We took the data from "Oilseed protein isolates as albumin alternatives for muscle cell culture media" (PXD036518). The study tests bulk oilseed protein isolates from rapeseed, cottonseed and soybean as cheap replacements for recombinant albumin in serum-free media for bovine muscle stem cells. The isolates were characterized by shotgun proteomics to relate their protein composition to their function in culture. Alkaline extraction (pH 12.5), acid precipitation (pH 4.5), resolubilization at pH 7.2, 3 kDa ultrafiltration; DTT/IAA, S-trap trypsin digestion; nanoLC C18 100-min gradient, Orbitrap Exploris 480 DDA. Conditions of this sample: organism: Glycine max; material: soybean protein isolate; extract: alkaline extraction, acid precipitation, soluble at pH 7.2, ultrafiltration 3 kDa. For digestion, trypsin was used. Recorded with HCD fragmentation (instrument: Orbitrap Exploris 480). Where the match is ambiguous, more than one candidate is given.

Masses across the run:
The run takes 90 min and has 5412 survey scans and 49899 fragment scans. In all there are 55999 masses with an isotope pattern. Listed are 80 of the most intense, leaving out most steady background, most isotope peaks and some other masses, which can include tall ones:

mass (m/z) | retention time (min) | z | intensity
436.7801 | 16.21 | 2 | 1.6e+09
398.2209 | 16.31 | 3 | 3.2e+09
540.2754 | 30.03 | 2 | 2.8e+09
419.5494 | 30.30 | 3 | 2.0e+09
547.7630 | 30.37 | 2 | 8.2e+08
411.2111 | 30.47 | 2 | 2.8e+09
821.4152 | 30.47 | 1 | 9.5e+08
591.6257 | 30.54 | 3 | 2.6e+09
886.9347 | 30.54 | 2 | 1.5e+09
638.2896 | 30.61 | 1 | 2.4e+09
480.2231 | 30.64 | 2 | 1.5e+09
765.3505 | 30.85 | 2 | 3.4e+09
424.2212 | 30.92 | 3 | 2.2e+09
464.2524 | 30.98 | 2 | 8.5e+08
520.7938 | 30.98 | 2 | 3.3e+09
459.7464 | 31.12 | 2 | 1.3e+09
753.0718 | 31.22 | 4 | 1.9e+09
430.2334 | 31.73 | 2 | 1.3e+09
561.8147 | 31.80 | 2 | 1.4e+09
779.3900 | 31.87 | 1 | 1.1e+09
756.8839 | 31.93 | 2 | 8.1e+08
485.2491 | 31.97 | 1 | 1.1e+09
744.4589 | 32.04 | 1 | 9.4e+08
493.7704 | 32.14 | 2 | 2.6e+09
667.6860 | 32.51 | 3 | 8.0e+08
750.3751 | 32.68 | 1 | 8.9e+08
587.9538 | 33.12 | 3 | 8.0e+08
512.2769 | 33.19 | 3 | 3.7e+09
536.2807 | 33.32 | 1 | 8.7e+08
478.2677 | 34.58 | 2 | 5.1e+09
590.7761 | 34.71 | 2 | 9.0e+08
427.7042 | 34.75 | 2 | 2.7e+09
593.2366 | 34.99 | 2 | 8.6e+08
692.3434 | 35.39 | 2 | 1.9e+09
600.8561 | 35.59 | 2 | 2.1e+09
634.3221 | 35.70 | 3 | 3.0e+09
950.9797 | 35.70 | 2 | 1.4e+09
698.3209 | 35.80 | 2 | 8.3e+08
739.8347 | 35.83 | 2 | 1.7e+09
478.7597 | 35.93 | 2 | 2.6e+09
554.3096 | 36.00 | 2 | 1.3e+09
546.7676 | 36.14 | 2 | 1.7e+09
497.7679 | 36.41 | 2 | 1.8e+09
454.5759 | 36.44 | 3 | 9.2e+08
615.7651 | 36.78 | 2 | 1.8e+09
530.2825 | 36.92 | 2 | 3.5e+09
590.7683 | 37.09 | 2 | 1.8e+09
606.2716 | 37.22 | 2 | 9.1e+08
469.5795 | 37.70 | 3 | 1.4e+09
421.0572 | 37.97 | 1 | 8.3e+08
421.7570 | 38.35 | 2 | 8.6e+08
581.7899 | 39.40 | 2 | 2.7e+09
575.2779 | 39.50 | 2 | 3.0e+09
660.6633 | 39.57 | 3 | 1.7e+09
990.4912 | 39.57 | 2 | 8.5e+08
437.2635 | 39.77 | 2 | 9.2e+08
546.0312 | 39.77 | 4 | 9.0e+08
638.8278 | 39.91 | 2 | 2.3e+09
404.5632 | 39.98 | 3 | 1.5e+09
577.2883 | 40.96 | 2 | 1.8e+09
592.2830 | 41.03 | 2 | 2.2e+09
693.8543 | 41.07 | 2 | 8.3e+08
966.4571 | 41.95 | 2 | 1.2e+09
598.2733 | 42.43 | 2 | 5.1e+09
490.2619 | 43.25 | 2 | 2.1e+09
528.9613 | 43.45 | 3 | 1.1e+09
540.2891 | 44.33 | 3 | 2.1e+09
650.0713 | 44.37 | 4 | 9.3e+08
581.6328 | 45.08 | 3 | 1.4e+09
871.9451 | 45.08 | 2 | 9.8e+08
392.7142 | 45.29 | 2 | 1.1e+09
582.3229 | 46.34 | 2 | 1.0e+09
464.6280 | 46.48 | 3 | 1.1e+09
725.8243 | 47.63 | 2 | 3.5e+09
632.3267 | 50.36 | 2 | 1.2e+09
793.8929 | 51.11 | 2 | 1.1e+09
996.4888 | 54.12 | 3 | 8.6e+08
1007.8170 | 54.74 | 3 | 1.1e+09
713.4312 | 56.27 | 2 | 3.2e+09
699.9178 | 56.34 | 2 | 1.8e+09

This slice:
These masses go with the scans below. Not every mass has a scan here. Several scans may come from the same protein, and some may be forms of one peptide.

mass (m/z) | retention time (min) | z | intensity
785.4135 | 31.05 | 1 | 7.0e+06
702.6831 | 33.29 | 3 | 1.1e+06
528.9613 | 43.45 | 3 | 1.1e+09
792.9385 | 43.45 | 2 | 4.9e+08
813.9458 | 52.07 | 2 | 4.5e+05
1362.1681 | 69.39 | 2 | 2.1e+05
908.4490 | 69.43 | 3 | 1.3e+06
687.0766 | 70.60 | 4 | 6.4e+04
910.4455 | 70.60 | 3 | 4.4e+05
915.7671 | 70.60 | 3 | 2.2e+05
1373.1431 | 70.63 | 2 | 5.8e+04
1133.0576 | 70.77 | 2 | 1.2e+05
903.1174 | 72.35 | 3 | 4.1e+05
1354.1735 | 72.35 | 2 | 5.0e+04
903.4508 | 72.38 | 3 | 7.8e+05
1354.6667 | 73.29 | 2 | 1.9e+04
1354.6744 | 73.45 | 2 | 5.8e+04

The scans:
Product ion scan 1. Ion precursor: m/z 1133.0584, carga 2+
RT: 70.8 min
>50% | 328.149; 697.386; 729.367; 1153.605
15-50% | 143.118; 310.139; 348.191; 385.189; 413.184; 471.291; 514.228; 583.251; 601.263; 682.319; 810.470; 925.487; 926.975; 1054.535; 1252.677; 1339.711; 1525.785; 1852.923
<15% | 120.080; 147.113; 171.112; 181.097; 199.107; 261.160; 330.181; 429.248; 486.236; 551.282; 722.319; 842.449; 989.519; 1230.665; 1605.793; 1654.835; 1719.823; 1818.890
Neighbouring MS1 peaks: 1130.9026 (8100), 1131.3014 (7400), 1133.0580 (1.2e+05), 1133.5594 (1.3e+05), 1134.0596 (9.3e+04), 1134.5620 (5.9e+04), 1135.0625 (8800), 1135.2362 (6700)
Fragment annotation: y1 +K at 147.113; y6 at 729.367; y7 +L at 842.449; y8 +F at 989.519; y11 +GAL at 1230.665; y15 at 1719.823; y16 +V at 1818.890; b2 +FL at 261.160; b3 +S at 348.191; b3-H2O at 330.181; b4-H2O at 429.248; imm F at 120.080
Putative peptide: FLSVVDMNEGALFLPHFNSK
Posterior probability: 0.90
Protein: Beta-conglycinin alpha' subunit (CG-1, P11827)

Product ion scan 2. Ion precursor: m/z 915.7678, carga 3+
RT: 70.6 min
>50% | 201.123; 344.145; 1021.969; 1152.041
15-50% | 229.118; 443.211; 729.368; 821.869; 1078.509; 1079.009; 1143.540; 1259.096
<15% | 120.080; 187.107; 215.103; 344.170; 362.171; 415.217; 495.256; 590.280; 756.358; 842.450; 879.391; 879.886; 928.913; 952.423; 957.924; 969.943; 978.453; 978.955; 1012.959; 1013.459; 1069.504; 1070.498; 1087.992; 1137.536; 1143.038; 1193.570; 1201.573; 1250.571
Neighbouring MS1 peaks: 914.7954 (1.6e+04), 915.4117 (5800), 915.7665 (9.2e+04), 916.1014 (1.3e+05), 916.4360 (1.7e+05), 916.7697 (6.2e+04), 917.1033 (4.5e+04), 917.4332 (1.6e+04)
Fragment annotation: y4 at 495.256; y6 +PH at 729.368; y7 +L at 842.450; y13 2+ at 756.358; y14 2+ +M at 821.869; y15 2+ +D at 879.391; y16 2+ +V at 928.913; y17 2+ +V at 978.453; y18 2+ +S at 1021.969; y19 2+ +L at 1078.509; y20 2+ +F at 1152.041; y21 2+ +V at 1201.573; y22 2+ +D at 1259.096; b2 +DL at 229.118; b3 +D at 344.145; b4 +V at 443.211; b5 +F at 590.280; y17-NH3 2+ at 969.943; y18-H2O 2+ at 1012.959; y18-NH3 2+ at 1013.459; y19-H2O 2+ at 1069.504; y20-H2O 2+ at 1143.038; y20-NH3 2+ at 1143.540; y22-NH3 2+ at 1250.571; a2 at 201.123; a4 at 415.217; internal-SV at 187.107; internal-DV at 215.103; internal-DVF at 362.171; imm F at 120.080; y15 2+ isotope at 879.886; y17 2+ isotope at 978.955; y19 2+ isotope at 1079.009
Putative peptide: DLDVFLSVVDMNEGALFLPHFNSK with a calcium ion in place of two protons (+37.947 Da); the site is not settled
Posterior probability: 0.90
Protein: Beta-conglycinin alpha' subunit (CG-1, P11827)

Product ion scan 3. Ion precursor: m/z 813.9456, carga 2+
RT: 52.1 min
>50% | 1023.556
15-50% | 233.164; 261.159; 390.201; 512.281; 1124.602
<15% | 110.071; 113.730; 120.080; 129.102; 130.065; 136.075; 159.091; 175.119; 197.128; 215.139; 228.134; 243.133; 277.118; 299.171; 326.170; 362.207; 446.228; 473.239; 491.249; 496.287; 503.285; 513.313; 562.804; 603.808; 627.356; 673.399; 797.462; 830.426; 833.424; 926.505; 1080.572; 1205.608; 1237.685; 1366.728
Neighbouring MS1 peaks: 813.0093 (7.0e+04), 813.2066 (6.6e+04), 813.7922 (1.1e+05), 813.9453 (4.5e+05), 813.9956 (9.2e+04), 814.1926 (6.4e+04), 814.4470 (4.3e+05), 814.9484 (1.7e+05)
Fragment annotation: y1 +R at 175.119; y4 +PQL at 513.313; y5 +N at 627.356; y6 +K(+42.01) at 797.462; y7 +E at 926.505; y8 +P at 1023.556; y8 2+ at 512.281; y9 +T at 1124.602; y9 2+ at 562.804; y10 +I at 1237.685; y11 +E at 1366.728; b2 +LF at 261.159; b3 +E at 390.201; b4 +I at 503.285; b7 +TPE at 830.426; y4-NH3 at 496.287; a2 at 233.164; a3 at 362.207; internal-IT-H2O at 197.128; internal-IT at 215.139; internal-EI at 243.133; internal-FE at 277.118; internal-FEIT at 491.249; imm F at 120.080
Putative peptide: LFEITPEK(+42.01)NPQLR
Posterior probability: 0.90
Protein: Beta-conglycinin alpha' subunit (CG-1, P11827)

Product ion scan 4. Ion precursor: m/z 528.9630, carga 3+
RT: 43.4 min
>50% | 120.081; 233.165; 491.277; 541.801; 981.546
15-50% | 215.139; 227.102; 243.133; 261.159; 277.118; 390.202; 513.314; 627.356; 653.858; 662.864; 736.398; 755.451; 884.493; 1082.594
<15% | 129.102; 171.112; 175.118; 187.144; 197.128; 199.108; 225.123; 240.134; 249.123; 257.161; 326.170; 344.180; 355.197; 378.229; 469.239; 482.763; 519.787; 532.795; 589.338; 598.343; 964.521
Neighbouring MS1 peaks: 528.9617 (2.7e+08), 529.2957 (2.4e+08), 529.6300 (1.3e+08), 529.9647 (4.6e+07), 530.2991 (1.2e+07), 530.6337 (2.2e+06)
Against scan 3, this peptide measures about 42.01 Da lighter. Recurring here: that scan's b2, b3, y1, y4 and y5. Moved by the same mass, divided by the ion's charge: scan 3's y6 to 755.451, y7 to 884.493, y8 to 981.546, y8 2+ to 491.277, y9 to 1082.594.
Fragment annotation: y1 +R at 175.118; y4 +PQL at 513.314; y4 2+ at 257.161; y5 +N at 627.356; y6 +K at 755.451; y6 2+ at 378.229; y7 +E at 884.493; y8 +P at 981.546; y8 2+ at 491.277; y9 +T at 1082.594; y9 2+ at 541.801; y10 2+ +I at 598.343; y11 2+ +E at 662.864; y12 2+ +F at 736.398; b2 +LF at 261.159; b3 +E at 390.202; y8-NH3 at 964.521; y8-NH3 2+ at 482.763; y9-H2O 2+ at 532.795; y10-H2O 2+ at 589.338; y11-H2O 2+ at 653.858; a2 at 233.165; internal-TP-CO at 171.112; internal-IT-CO at 187.144; internal-IT-H2O at 197.128; internal-TP at 199.108; internal-IT at 215.139; internal-EI-H2O at 225.123; internal-PE at 227.102; internal-EI at 243.133; internal-FE-CO at 249.123; internal-FE at 277.118; internal-EIT-H2O at 326.170; internal-EIT at 344.180; internal-PEK at 355.197; internal-PEKN at 469.239; imm F at 120.081
Putative peptide: LFEITPEKNPQLR
Posterior probability: 0.99
Protein: Beta-conglycinin alpha' subunit (CG-1, P11827)

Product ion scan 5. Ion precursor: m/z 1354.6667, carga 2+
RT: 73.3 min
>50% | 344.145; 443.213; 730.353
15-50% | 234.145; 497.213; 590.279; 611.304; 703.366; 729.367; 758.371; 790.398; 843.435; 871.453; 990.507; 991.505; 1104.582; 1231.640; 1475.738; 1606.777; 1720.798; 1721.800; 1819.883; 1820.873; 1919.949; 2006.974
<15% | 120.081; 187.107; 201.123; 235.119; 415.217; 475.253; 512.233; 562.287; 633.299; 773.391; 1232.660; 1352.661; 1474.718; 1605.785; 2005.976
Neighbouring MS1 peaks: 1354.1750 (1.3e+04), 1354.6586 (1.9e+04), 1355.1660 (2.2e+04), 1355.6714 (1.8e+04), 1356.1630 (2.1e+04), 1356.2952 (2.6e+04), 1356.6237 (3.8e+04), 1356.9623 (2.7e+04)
Relative to scan 2, the neutral mass is about 36.96 Da lighter. The peaks in common include that scan's b3, b4 and b5.
Fragment annotation: y2 +SK at 234.145; y5 +HFN(+0.98) at 633.299; y6 +P at 730.353; y7 +L at 843.435; y8 +F at 990.507; y11 +GAL at 1231.640; y13 +NE at 1474.718; y14 +M at 1605.785; y15 +D at 1720.798; y16 +V at 1819.883; y18 +SV at 2005.976; b3 +DLD at 344.145; b4 +V at 443.213; b5 +F at 590.279; b6 +L at 703.366; b7 +S at 790.398; b8-H2O at 871.453; a2 at 201.123; a4 at 415.217; a5 at 562.287; internal-SV at 187.107; internal-PH at 235.119; internal-LDVF at 475.253; internal-PHFN(+0.98) at 497.213; imm F at 120.081; y8 isotope at 991.505; y14 isotope at 1606.777; y15 isotope at 1721.800; y16 isotope at 1820.873
Putative peptide: DLDVFLSVVDMNEGALFLPHFN(+0.98)SK
Posterior probability: 0.95
Protein: Beta-conglycinin alpha' subunit (CG-1, P11827)

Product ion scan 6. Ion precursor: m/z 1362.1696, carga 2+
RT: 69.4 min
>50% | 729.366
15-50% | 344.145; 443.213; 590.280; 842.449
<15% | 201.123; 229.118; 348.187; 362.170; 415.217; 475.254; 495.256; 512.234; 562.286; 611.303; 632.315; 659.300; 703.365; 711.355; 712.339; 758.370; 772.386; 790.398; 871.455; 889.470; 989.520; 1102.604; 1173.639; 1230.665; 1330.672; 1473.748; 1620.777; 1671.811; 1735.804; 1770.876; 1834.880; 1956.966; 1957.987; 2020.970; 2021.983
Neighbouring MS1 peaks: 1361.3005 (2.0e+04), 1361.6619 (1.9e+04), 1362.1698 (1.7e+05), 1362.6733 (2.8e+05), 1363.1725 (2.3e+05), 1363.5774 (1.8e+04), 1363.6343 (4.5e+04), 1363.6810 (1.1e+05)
Compared with scan 5, this peptide measures about 15.01 Da heavier. Recurring here: scan 5's b3, b4, b5, b6 and b7. Moved by the same mass: scan 5's y14 to 1620.777, y15 to 1735.804, y16 to 1834.880, y18 to 2020.970.
Fragment annotation: y3 +NSK at 348.187; y4 +F at 495.256; y5 +H at 632.315; y6 +P at 729.366; y7 +L at 842.449; y8 +F at 989.520; y9 +L at 1102.604; y10 +A at 1173.639; y11 +G at 1230.665; y13 +NE at 1473.748; y14 +M(+15.99) at 1620.777; y15 +D at 1735.804; y16 +V at 1834.880; y18 +SV at 2020.970; b2 +DL at 229.118; b3 +D at 344.145; b4 +V at 443.213; b5 +F at 590.280; b6 +L at 703.365; b7 +S at 790.398; b8 +V at 889.470; y6-H2O at 711.355; y6-NH3 at 712.339; y15-CH4SO at 1671.811; y16-CH4SO at 1770.876; b7-H2O at 772.386; b8-H2O at 871.455; a2 at 201.123; a4 at 415.217; a5 at 562.286; internal-DVF at 362.170; internal-LDVF at 475.254; y18 isotope at 2021.983
Putative peptide: DLDVFLSVVDM(+15.99)NEGALFLPHFNSK
Posterior probability: 0.99
Protein: Beta-conglycinin alpha' subunit (CG-1, P11827)

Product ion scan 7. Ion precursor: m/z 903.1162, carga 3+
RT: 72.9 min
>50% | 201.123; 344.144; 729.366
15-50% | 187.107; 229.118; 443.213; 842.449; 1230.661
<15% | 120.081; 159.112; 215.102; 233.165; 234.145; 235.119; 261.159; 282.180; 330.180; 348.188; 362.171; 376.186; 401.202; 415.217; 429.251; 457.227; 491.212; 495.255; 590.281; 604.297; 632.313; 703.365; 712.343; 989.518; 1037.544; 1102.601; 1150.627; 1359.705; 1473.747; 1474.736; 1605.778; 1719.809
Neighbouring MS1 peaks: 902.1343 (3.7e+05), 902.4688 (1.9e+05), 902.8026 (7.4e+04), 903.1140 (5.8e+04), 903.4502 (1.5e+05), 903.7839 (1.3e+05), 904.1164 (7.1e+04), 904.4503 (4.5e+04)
Relative to scan 5, the neutral mass is about 0.99 Da lighter. Recurring here: scan 5's b3, b4, b5, b6 and y2. Moved by the same mass: scan 5's y5 to 632.313, y6 to 729.366, y7 to 842.449, y8 to 989.518, y11 to 1230.661.
Fragment annotation: y2 +SK at 234.145; y3 +N at 348.188; y4 +F at 495.255; y5 +H at 632.313; y6 +P at 729.366; y7 +L at 842.449; y8 +F at 989.518; y9 +L at 1102.601; y11 +GA at 1230.661; y12 +E at 1359.705; y13 +N at 1473.747; y15 +DM at 1719.809; b2 +DL at 229.118; b3 +D at 344.144; b4 +V at 443.213; b5 +F at 590.281; b6 +L at 703.365; y3-H2O at 330.180; y6-NH3 at 712.343; a2 at 201.123; a4 at 415.217; internal-SV-CO at 159.112; internal-SV at 187.107; internal-DV at 215.102; internal-FL-CO at 233.165; internal-PH at 235.119; internal-FL at 261.159; internal-DVF at 362.171; internal-SVVD at 401.202; imm F at 120.081
Putative peptide: DLDVFLSVVDMNEGALFLPHFNSK
Posterior probability: 0.99
Protein: Beta-conglycinin alpha' subunit (CG-1, P11827)

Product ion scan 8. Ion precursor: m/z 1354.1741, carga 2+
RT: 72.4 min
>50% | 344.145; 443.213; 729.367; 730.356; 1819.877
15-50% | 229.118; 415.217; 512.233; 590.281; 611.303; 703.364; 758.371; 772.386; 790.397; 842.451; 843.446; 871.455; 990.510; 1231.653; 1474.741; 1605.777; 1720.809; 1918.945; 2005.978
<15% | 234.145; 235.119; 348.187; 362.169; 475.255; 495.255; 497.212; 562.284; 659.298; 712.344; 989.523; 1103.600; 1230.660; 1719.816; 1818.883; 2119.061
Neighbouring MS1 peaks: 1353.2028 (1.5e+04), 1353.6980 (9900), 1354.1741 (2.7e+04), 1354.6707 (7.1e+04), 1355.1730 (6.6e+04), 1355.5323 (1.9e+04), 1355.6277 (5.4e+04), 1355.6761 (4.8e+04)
Same neutral mass as scan 7, in a different charge state. Shared peaks include scan 7's y2, y3, y4, y6, y7, y8, y11 and y15.
Fragment annotation: y2 +SK at 234.145; y3 +N at 348.187; y4 +F at 495.255; y6 +PH at 729.367; y7 +L at 842.451; y8 +F at 989.523; y11 +GAL at 1230.660; y15 at 1719.816; y16 +V at 1818.883; b2 +DL at 229.118; b3 +D at 344.145; b4 +V at 443.213; b5 +F at 590.281; b6 +L at 703.364; b7 +S at 790.397; y6-NH3 at 712.344; b7-H2O at 772.386; b8-H2O at 871.455; a4 at 415.217; a5 at 562.284; internal-PH at 235.119; internal-DVF at 362.169; internal-LDVF at 475.255
Putative peptide: DLDVFLSVVDMNEGALFLPHFNSK
Posterior probability: 0.99
Protein: Beta-conglycinin alpha' subunit (CG-1, P11827)

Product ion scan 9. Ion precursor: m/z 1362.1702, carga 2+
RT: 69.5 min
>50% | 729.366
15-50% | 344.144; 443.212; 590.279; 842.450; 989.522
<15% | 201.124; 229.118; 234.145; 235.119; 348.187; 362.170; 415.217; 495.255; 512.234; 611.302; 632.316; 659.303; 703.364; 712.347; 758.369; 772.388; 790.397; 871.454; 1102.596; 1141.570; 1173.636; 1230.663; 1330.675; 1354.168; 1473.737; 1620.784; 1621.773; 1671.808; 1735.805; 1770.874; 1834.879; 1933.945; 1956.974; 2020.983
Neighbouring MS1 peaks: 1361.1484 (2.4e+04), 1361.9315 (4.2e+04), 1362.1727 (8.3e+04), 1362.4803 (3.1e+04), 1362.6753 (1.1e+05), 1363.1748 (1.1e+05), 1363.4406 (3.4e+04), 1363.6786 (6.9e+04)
Same precursor as scan 6 and at about the same time. Recurring here: scan 6's y9, y10, y11, y13, y14, y15, y16 and y18.
Fragment annotation: y2 +SK at 234.145; y3 +N at 348.187; y4 +F at 495.255; y5 +H at 632.316; y6 +P at 729.366; y7 +L at 842.450; y8 +F at 989.522; y9 +L at 1102.596; y10 +A at 1173.636; y11 +G at 1230.663; y13 +NE at 1473.737; y14 +M(+15.99) at 1620.784; y15 +D at 1735.805; y16 +V at 1834.879; y17 +V at 1933.945; y18 +S at 2020.983; b2 +DL at 229.118; b3 +D at 344.144; b4 +V at 443.212; b5 +F at 590.279; b6 +L at 703.364; b7 +S at 790.397; y6-NH3 at 712.347; y15-CH4SO at 1671.808; y16-CH4SO at 1770.874; y18-CH4SO at 1956.974; b7-H2O at 772.388; b8-H2O at 871.454; a2 at 201.124; a4 at 415.217; internal-PH at 235.119; internal-DVF at 362.170; y14 isotope at 1621.773
Putative peptide: DLDVFLSVVDM(+15.99)NEGALFLPHFNSK
Posterior probability: 0.99
Protein: Beta-conglycinin alpha' subunit (CG-1, P11827)

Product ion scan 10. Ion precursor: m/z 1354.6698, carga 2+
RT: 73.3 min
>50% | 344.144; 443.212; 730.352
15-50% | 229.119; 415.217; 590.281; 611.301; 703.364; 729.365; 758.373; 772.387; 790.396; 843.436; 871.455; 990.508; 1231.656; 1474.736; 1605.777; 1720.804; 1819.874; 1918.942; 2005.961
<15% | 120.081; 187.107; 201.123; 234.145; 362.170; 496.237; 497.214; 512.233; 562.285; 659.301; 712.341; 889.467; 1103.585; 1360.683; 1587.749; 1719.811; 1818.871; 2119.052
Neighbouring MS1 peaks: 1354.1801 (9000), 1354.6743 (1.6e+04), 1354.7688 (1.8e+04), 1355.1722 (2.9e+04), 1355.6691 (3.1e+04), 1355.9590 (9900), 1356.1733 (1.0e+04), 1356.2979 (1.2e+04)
Same precursor as scan 5 and at about the same time. Shared peaks include that scan's y6, y7, y8, y11, y13, y15, y16 and y18.
Fragment annotation: y2 +SK at 234.145; y4 +FN(+0.98) at 496.237; y6 +PH at 730.352; y7 +L at 843.436; y8 +F at 990.508; y9 +L at 1103.585; y11 +GA at 1231.656; y12 +E at 1360.683; y13 +N at 1474.736; y15 +DM at 1720.804; y16 +V at 1819.874; y17 +V at 1918.942; y18 +S at 2005.961; y19 +L at 2119.052; b2 +DL at 229.119; b3 +D at 344.144; b4 +V at 443.212; b5 +F at 590.281; b6 +L at 703.364; b7 +S at 790.396; b8 +V at 889.467; y6-H2O at 712.341; y13-NH3 2+ at 729.365; b7-H2O at 772.387; b8-H2O at 871.455; b15-H2O at 1587.749; a2 at 201.123; a4 at 415.217; a5 at 562.285; internal-SV at 187.107; internal-DVF at 362.170; internal-PHFN(+0.98) at 497.214; imm F at 120.081
Putative peptide: DLDVFLSVVDMNEGALFLPHFN(+0.98)SK
Posterior probability: 0.95
Protein: Beta-conglycinin alpha' subunit (CG-1, P11827)

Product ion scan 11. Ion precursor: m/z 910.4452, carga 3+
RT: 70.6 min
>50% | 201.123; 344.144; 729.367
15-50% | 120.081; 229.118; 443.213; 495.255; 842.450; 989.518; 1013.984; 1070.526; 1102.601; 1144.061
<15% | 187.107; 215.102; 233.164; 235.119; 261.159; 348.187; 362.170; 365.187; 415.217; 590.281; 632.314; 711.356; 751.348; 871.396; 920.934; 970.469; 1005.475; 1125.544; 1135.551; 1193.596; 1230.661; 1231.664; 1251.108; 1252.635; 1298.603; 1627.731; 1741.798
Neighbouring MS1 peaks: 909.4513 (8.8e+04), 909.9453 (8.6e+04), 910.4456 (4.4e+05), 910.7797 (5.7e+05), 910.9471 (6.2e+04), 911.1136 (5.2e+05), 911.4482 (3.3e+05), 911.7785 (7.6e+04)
Against scan 8, this peptide measures about 21.98 Da heavier. Shared peaks include that scan's b4, b5, y3, y4, y6, y7, y8 and y11. Moved by the same mass: scan 8's y15 to 1741.798.
Fragment annotation: y3 +NSK at 348.187; y4 +F at 495.255; y5 +H at 632.314; y6 +P at 729.367; y6 2+ at 365.187; y7 +L at 842.450; y8 +F at 989.518; y9 +L at 1102.601; y11 +GA at 1230.661; y15 at 1741.798; y15 2+ at 871.396; y16 2+ +V at 920.934; y17 2+ +V at 970.469; y18 2+ +S at 1013.984; y19 2+ +L at 1070.526; y20 2+ +F at 1144.061; y21 2+ +V at 1193.596; y22 2+ +D at 1251.108; b2 +DL at 229.118; b3 +D at 344.144; b4 +V at 443.213; b5 +F at 590.281; b10 at 1125.544; b15 at 1627.731; y6-H2O at 711.356; y18-NH3 2+ at 1005.475; y20-NH3 2+ at 1135.551; a2 at 201.123; a4 at 415.217; internal-SV at 187.107; internal-DV at 215.102; internal-FL-CO at 233.164; internal-PH at 235.119; internal-FL at 261.159; internal-DVF at 362.170; imm F at 120.081; y11 isotope at 1231.664
Putative peptide: DLDVFLSVVDMNEGALFLPHFNSK and a sodium ion in place of a proton (+21.982 Da), position not fixed by the fragments
Posterior probability: 0.90
Protein: Beta-conglycinin alpha' subunit (CG-1, P11827)

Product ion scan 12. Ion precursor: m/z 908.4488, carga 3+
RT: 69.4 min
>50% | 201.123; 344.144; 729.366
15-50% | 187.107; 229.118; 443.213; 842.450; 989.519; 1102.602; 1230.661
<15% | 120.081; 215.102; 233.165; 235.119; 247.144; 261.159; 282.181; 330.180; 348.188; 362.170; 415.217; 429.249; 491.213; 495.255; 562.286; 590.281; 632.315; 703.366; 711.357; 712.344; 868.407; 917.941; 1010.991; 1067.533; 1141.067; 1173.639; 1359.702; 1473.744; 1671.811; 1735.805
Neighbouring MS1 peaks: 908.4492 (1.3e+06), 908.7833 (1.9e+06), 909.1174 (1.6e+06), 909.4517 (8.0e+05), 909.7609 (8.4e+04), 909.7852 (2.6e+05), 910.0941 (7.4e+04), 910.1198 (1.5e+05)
Same neutral mass as scan 6, in a different charge state and at about the same time. The peaks in common include scan 6's y6, y7, y8, y9, y10, y11, y13 and y15.
Fragment annotation: y3 +NSK at 348.188; y4 +F at 495.255; y5 +H at 632.315; y6 +P at 729.366; y7 +L at 842.450; y8 +F at 989.519; y9 +L at 1102.602; y10 +A at 1173.639; y11 +G at 1230.661; y12 +E at 1359.702; y13 +N at 1473.744; y15 +DM(+15.99) at 1735.805; y15 2+ at 868.407; y16 2+ +V at 917.941; y18 2+ +SV at 1010.991; y19 2+ +L at 1067.533; y20 2+ +F at 1141.067; b2 +DL at 229.118; b3 +D at 344.144; b4 +V at 443.213; b5 +F at 590.281; b6 +L at 703.366; y3-H2O at 330.180; y6-H2O at 711.357; y6-NH3 at 712.344; y15-CH4SO at 1671.811; a2 at 201.123; a4 at 415.217; a5 at 562.286; internal-SV at 187.107; internal-DV at 215.102; internal-FL-CO at 233.165; internal-PH at 235.119; internal-VF at 247.144; internal-FL at 261.159; internal-DVF at 362.170; imm F at 120.081
Putative peptide: DLDVFLSVVDM(+15.99)NEGALFLPHFNSK
Posterior probability: 0.99
Protein: Beta-conglycinin alpha' subunit (CG-1, P11827)

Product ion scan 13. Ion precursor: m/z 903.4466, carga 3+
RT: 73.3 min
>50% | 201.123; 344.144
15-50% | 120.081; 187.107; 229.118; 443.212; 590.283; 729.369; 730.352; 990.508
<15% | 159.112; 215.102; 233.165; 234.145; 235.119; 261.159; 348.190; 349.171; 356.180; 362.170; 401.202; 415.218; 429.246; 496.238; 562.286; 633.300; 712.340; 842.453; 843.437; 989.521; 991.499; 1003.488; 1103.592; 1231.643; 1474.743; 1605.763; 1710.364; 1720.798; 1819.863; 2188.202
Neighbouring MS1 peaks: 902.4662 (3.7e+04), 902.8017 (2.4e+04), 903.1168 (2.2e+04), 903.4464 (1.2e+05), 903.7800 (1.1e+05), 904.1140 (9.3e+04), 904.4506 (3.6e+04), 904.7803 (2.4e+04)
The same neutral mass as scan 5, at another charge and at about the same time. Shared peaks include scan 5's y5, y6, y7, y8, y11, y13, y15 and y16.
Fragment annotation: y2 +SK at 234.145; y3 +N(+0.98) at 349.171; y4 +F at 496.238; y5 +H at 633.300; y6 +P at 730.352; y7 +L at 843.437; y8 +F at 990.508; y9 +L at 1103.592; y11 +GA at 1231.643; y13 +NE at 1474.743; y15 +DM at 1720.798; y16 +V at 1819.863; y18 2+ +SV at 1003.488; b2 +DL at 229.118; b3 +D at 344.144; b4 +V at 443.212; b5 +F at 590.283; b15 at 1605.763; y6-H2O at 712.340; a2 at 201.123; a4 at 415.218; a5 at 562.286; internal-SV-CO at 159.112; internal-SV at 187.107; internal-DV at 215.102; internal-FL-CO at 233.165; internal-PH at 235.119; internal-FL at 261.159; internal-FLS at 348.190; internal-DVF at 362.170; internal-SVVD at 401.202; imm F at 120.081
Putative peptide: DLDVFLSVVDMNEGALFLPHFN(+0.98)SK
Posterior probability: 0.98
Protein: Beta-conglycinin alpha' subunit (CG-1, P11827)

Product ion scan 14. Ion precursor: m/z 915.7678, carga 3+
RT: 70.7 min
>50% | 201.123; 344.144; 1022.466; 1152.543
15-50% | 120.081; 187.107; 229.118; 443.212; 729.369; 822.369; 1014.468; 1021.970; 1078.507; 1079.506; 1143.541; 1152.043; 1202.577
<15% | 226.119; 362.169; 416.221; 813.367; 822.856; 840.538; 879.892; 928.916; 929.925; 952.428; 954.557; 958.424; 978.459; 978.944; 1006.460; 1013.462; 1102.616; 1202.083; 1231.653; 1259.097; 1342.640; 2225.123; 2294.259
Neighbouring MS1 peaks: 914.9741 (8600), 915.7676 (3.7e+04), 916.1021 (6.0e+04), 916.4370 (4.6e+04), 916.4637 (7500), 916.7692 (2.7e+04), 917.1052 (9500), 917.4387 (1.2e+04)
Fragment annotation: y6 at 729.369; y16 2+ at 928.916; y17 2+ +V at 978.459; y18 2+ +S at 1021.970; y19 2+ +L at 1078.507; y20 2+ +F at 1152.043; y22 2+ +DV at 1259.097; b2 +DL at 229.118; b3 +D at 344.144; b4 +V at 443.212; y18-NH3 2+ at 1013.462; y20-NH3 2+ at 1143.541; a2 at 201.123; internal-SV at 187.107; internal-DVF at 362.169; imm F at 120.081; y20 2+ isotope at 1152.543
Putative peptide: DLDVFLSVVDMNEGALFLPHFNSK and a calcium ion in place of two protons (+37.947 Da), position not fixed by the fragments
Posterior probability: 0.40
Next best: something else - 0.60
Protein: Beta-conglycinin alpha' subunit (CG-1, P11827), if the peptide is right

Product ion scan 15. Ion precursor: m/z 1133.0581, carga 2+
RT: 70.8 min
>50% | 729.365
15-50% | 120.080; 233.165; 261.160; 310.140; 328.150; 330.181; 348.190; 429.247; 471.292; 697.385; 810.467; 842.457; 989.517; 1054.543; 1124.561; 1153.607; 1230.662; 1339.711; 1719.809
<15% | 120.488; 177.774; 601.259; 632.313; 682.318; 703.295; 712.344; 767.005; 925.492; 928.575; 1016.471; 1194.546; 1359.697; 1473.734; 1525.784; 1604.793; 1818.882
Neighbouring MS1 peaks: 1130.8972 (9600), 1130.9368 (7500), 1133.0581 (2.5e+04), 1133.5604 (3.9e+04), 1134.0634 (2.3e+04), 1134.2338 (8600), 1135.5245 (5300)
The same precursor as scan 1 and at about the same time. Recurring here: that scan's b2, b3, y6, y7, y8, y11, y15 and y16.
Fragment annotation: y5 at 632.313; y6 +P at 729.365; y7 +L at 842.457; y8 +F at 989.517; y11 +GAL at 1230.662; y12 +E at 1359.697; y13 +N at 1473.734; y14 +M at 1604.793; y15 +D at 1719.809; y16 +V at 1818.882; b2 +FL at 261.160; b3 +S at 348.190; y6-NH3 at 712.344; b3-H2O at 330.181; b4-H2O at 429.247; a2 at 233.165; p-NH3 2+ at 1124.561; internal-LFLP at 471.292; imm F at 120.080
Putative peptide: FLSVVDMNEGALFLPHFNSK
Posterior probability: 0.90
Protein: Beta-conglycinin alpha' subunit (CG-1, P11827)

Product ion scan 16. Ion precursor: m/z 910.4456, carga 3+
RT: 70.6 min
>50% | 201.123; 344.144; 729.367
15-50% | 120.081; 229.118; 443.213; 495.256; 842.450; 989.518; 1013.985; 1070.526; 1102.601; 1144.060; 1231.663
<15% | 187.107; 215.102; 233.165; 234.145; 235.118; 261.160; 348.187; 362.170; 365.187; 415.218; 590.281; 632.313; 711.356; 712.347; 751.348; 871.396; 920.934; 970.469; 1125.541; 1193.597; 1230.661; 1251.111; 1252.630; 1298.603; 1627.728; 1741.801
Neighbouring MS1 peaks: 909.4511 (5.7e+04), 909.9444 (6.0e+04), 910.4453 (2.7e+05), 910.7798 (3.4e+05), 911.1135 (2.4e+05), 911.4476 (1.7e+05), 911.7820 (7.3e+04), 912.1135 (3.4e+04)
Same precursor as scan 11 and at about the same time. The peaks in common include that scan's y15 2+, y16 2+, y17 2+, y18 2+, y19 2+, y20 2+, y21 2+ and y22 2+.
Fragment annotation: y2 +SK at 234.145; y3 +N at 348.187; y4 +F at 495.256; y5 +H at 632.313; y6 +P at 729.367; y6 2+ at 365.187; y7 +L at 842.450; y8 +F at 989.518; y9 +L at 1102.601; y11 +GA at 1230.661; y15 at 1741.801; y15 2+ at 871.396; y16 2+ +V at 920.934; y17 2+ +V at 970.469; y18 2+ +S at 1013.985; y19 2+ +L at 1070.526; y20 2+ +F at 1144.060; y21 2+ +V at 1193.597; y22 2+ +D at 1251.111; b2 +DL at 229.118; b3 +D at 344.144; b4 +V at 443.213; b5 +F at 590.281; b10 at 1125.541; b15 at 1627.728; y6-H2O at 711.356; a2 at 201.123; a4 at 415.218; internal-SV at 187.107; internal-DV at 215.102; internal-FL-CO at 233.165; internal-PH at 235.118; internal-FL at 261.160; internal-DVF at 362.170; imm F at 120.081; y11 isotope at 1231.663
Putative peptide: DLDVFLSVVDMNEGALFLPHFNSK, carrying a sodium ion in place of a proton (+21.982 Da) at an undetermined site
Posterior probability: 0.90
Protein: Beta-conglycinin alpha' subunit (CG-1, P11827)

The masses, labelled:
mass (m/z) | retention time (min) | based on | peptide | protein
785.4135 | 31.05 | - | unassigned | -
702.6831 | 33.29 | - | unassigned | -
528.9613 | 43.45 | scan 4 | LFEITPEKNPQLR | CG-1
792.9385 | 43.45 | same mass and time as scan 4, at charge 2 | LFEITPEKNPQLR | CG-1
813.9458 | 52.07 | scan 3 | LFEITPEK(+42.01)NPQLR | CG-1
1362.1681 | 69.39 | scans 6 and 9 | DLDVFLSVVDM(+15.99)NEGALFLPHFNSK | CG-1
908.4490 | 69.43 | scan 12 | DLDVFLSVVDM(+15.99)NEGALFLPHFNSK | CG-1
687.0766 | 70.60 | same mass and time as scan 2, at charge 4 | DLDVFLSVVDMNEGALFLPHFNSK with a calcium ion in place of two protons (+37.947 Da) (unlocalised) | CG-1
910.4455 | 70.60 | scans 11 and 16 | DLDVFLSVVDMNEGALFLPHFNSK with a sodium ion in place of a proton (+21.982 Da); the site is not settled | CG-1
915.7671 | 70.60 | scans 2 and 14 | DLDVFLSVVDMNEGALFLPHFNSK with a calcium ion in place of two protons (+37.947 Da); the site is not settled | CG-1
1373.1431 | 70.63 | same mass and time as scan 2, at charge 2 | DLDVFLSVVDMNEGALFLPHFNSK + a calcium ion in place of two protons (+37.947 Da) (site open) | CG-1
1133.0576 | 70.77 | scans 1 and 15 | FLSVVDMNEGALFLPHFNSK | CG-1
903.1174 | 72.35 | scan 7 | DLDVFLSVVDMNEGALFLPHFNSK | CG-1
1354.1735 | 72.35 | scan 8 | DLDVFLSVVDMNEGALFLPHFNSK | CG-1
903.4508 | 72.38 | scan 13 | DLDVFLSVVDMNEGALFLPHFN(+0.98)SK | CG-1
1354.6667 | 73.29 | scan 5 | DLDVFLSVVDMNEGALFLPHFN(+0.98)SK | CG-1
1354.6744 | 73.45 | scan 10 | DLDVFLSVVDMNEGALFLPHFN(+0.98)SK | CG-1

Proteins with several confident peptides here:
- Scans 1, 2, 3, 4, 5, 6, 7, 8, 9, 10, 11, 12, 13, 15 and 16: 3 peptides of Beta-conglycinin alpha' subunit (CG-1, P11827). These scans cover residues 438-474 of its 621 residues. Scan 14 may belong here too.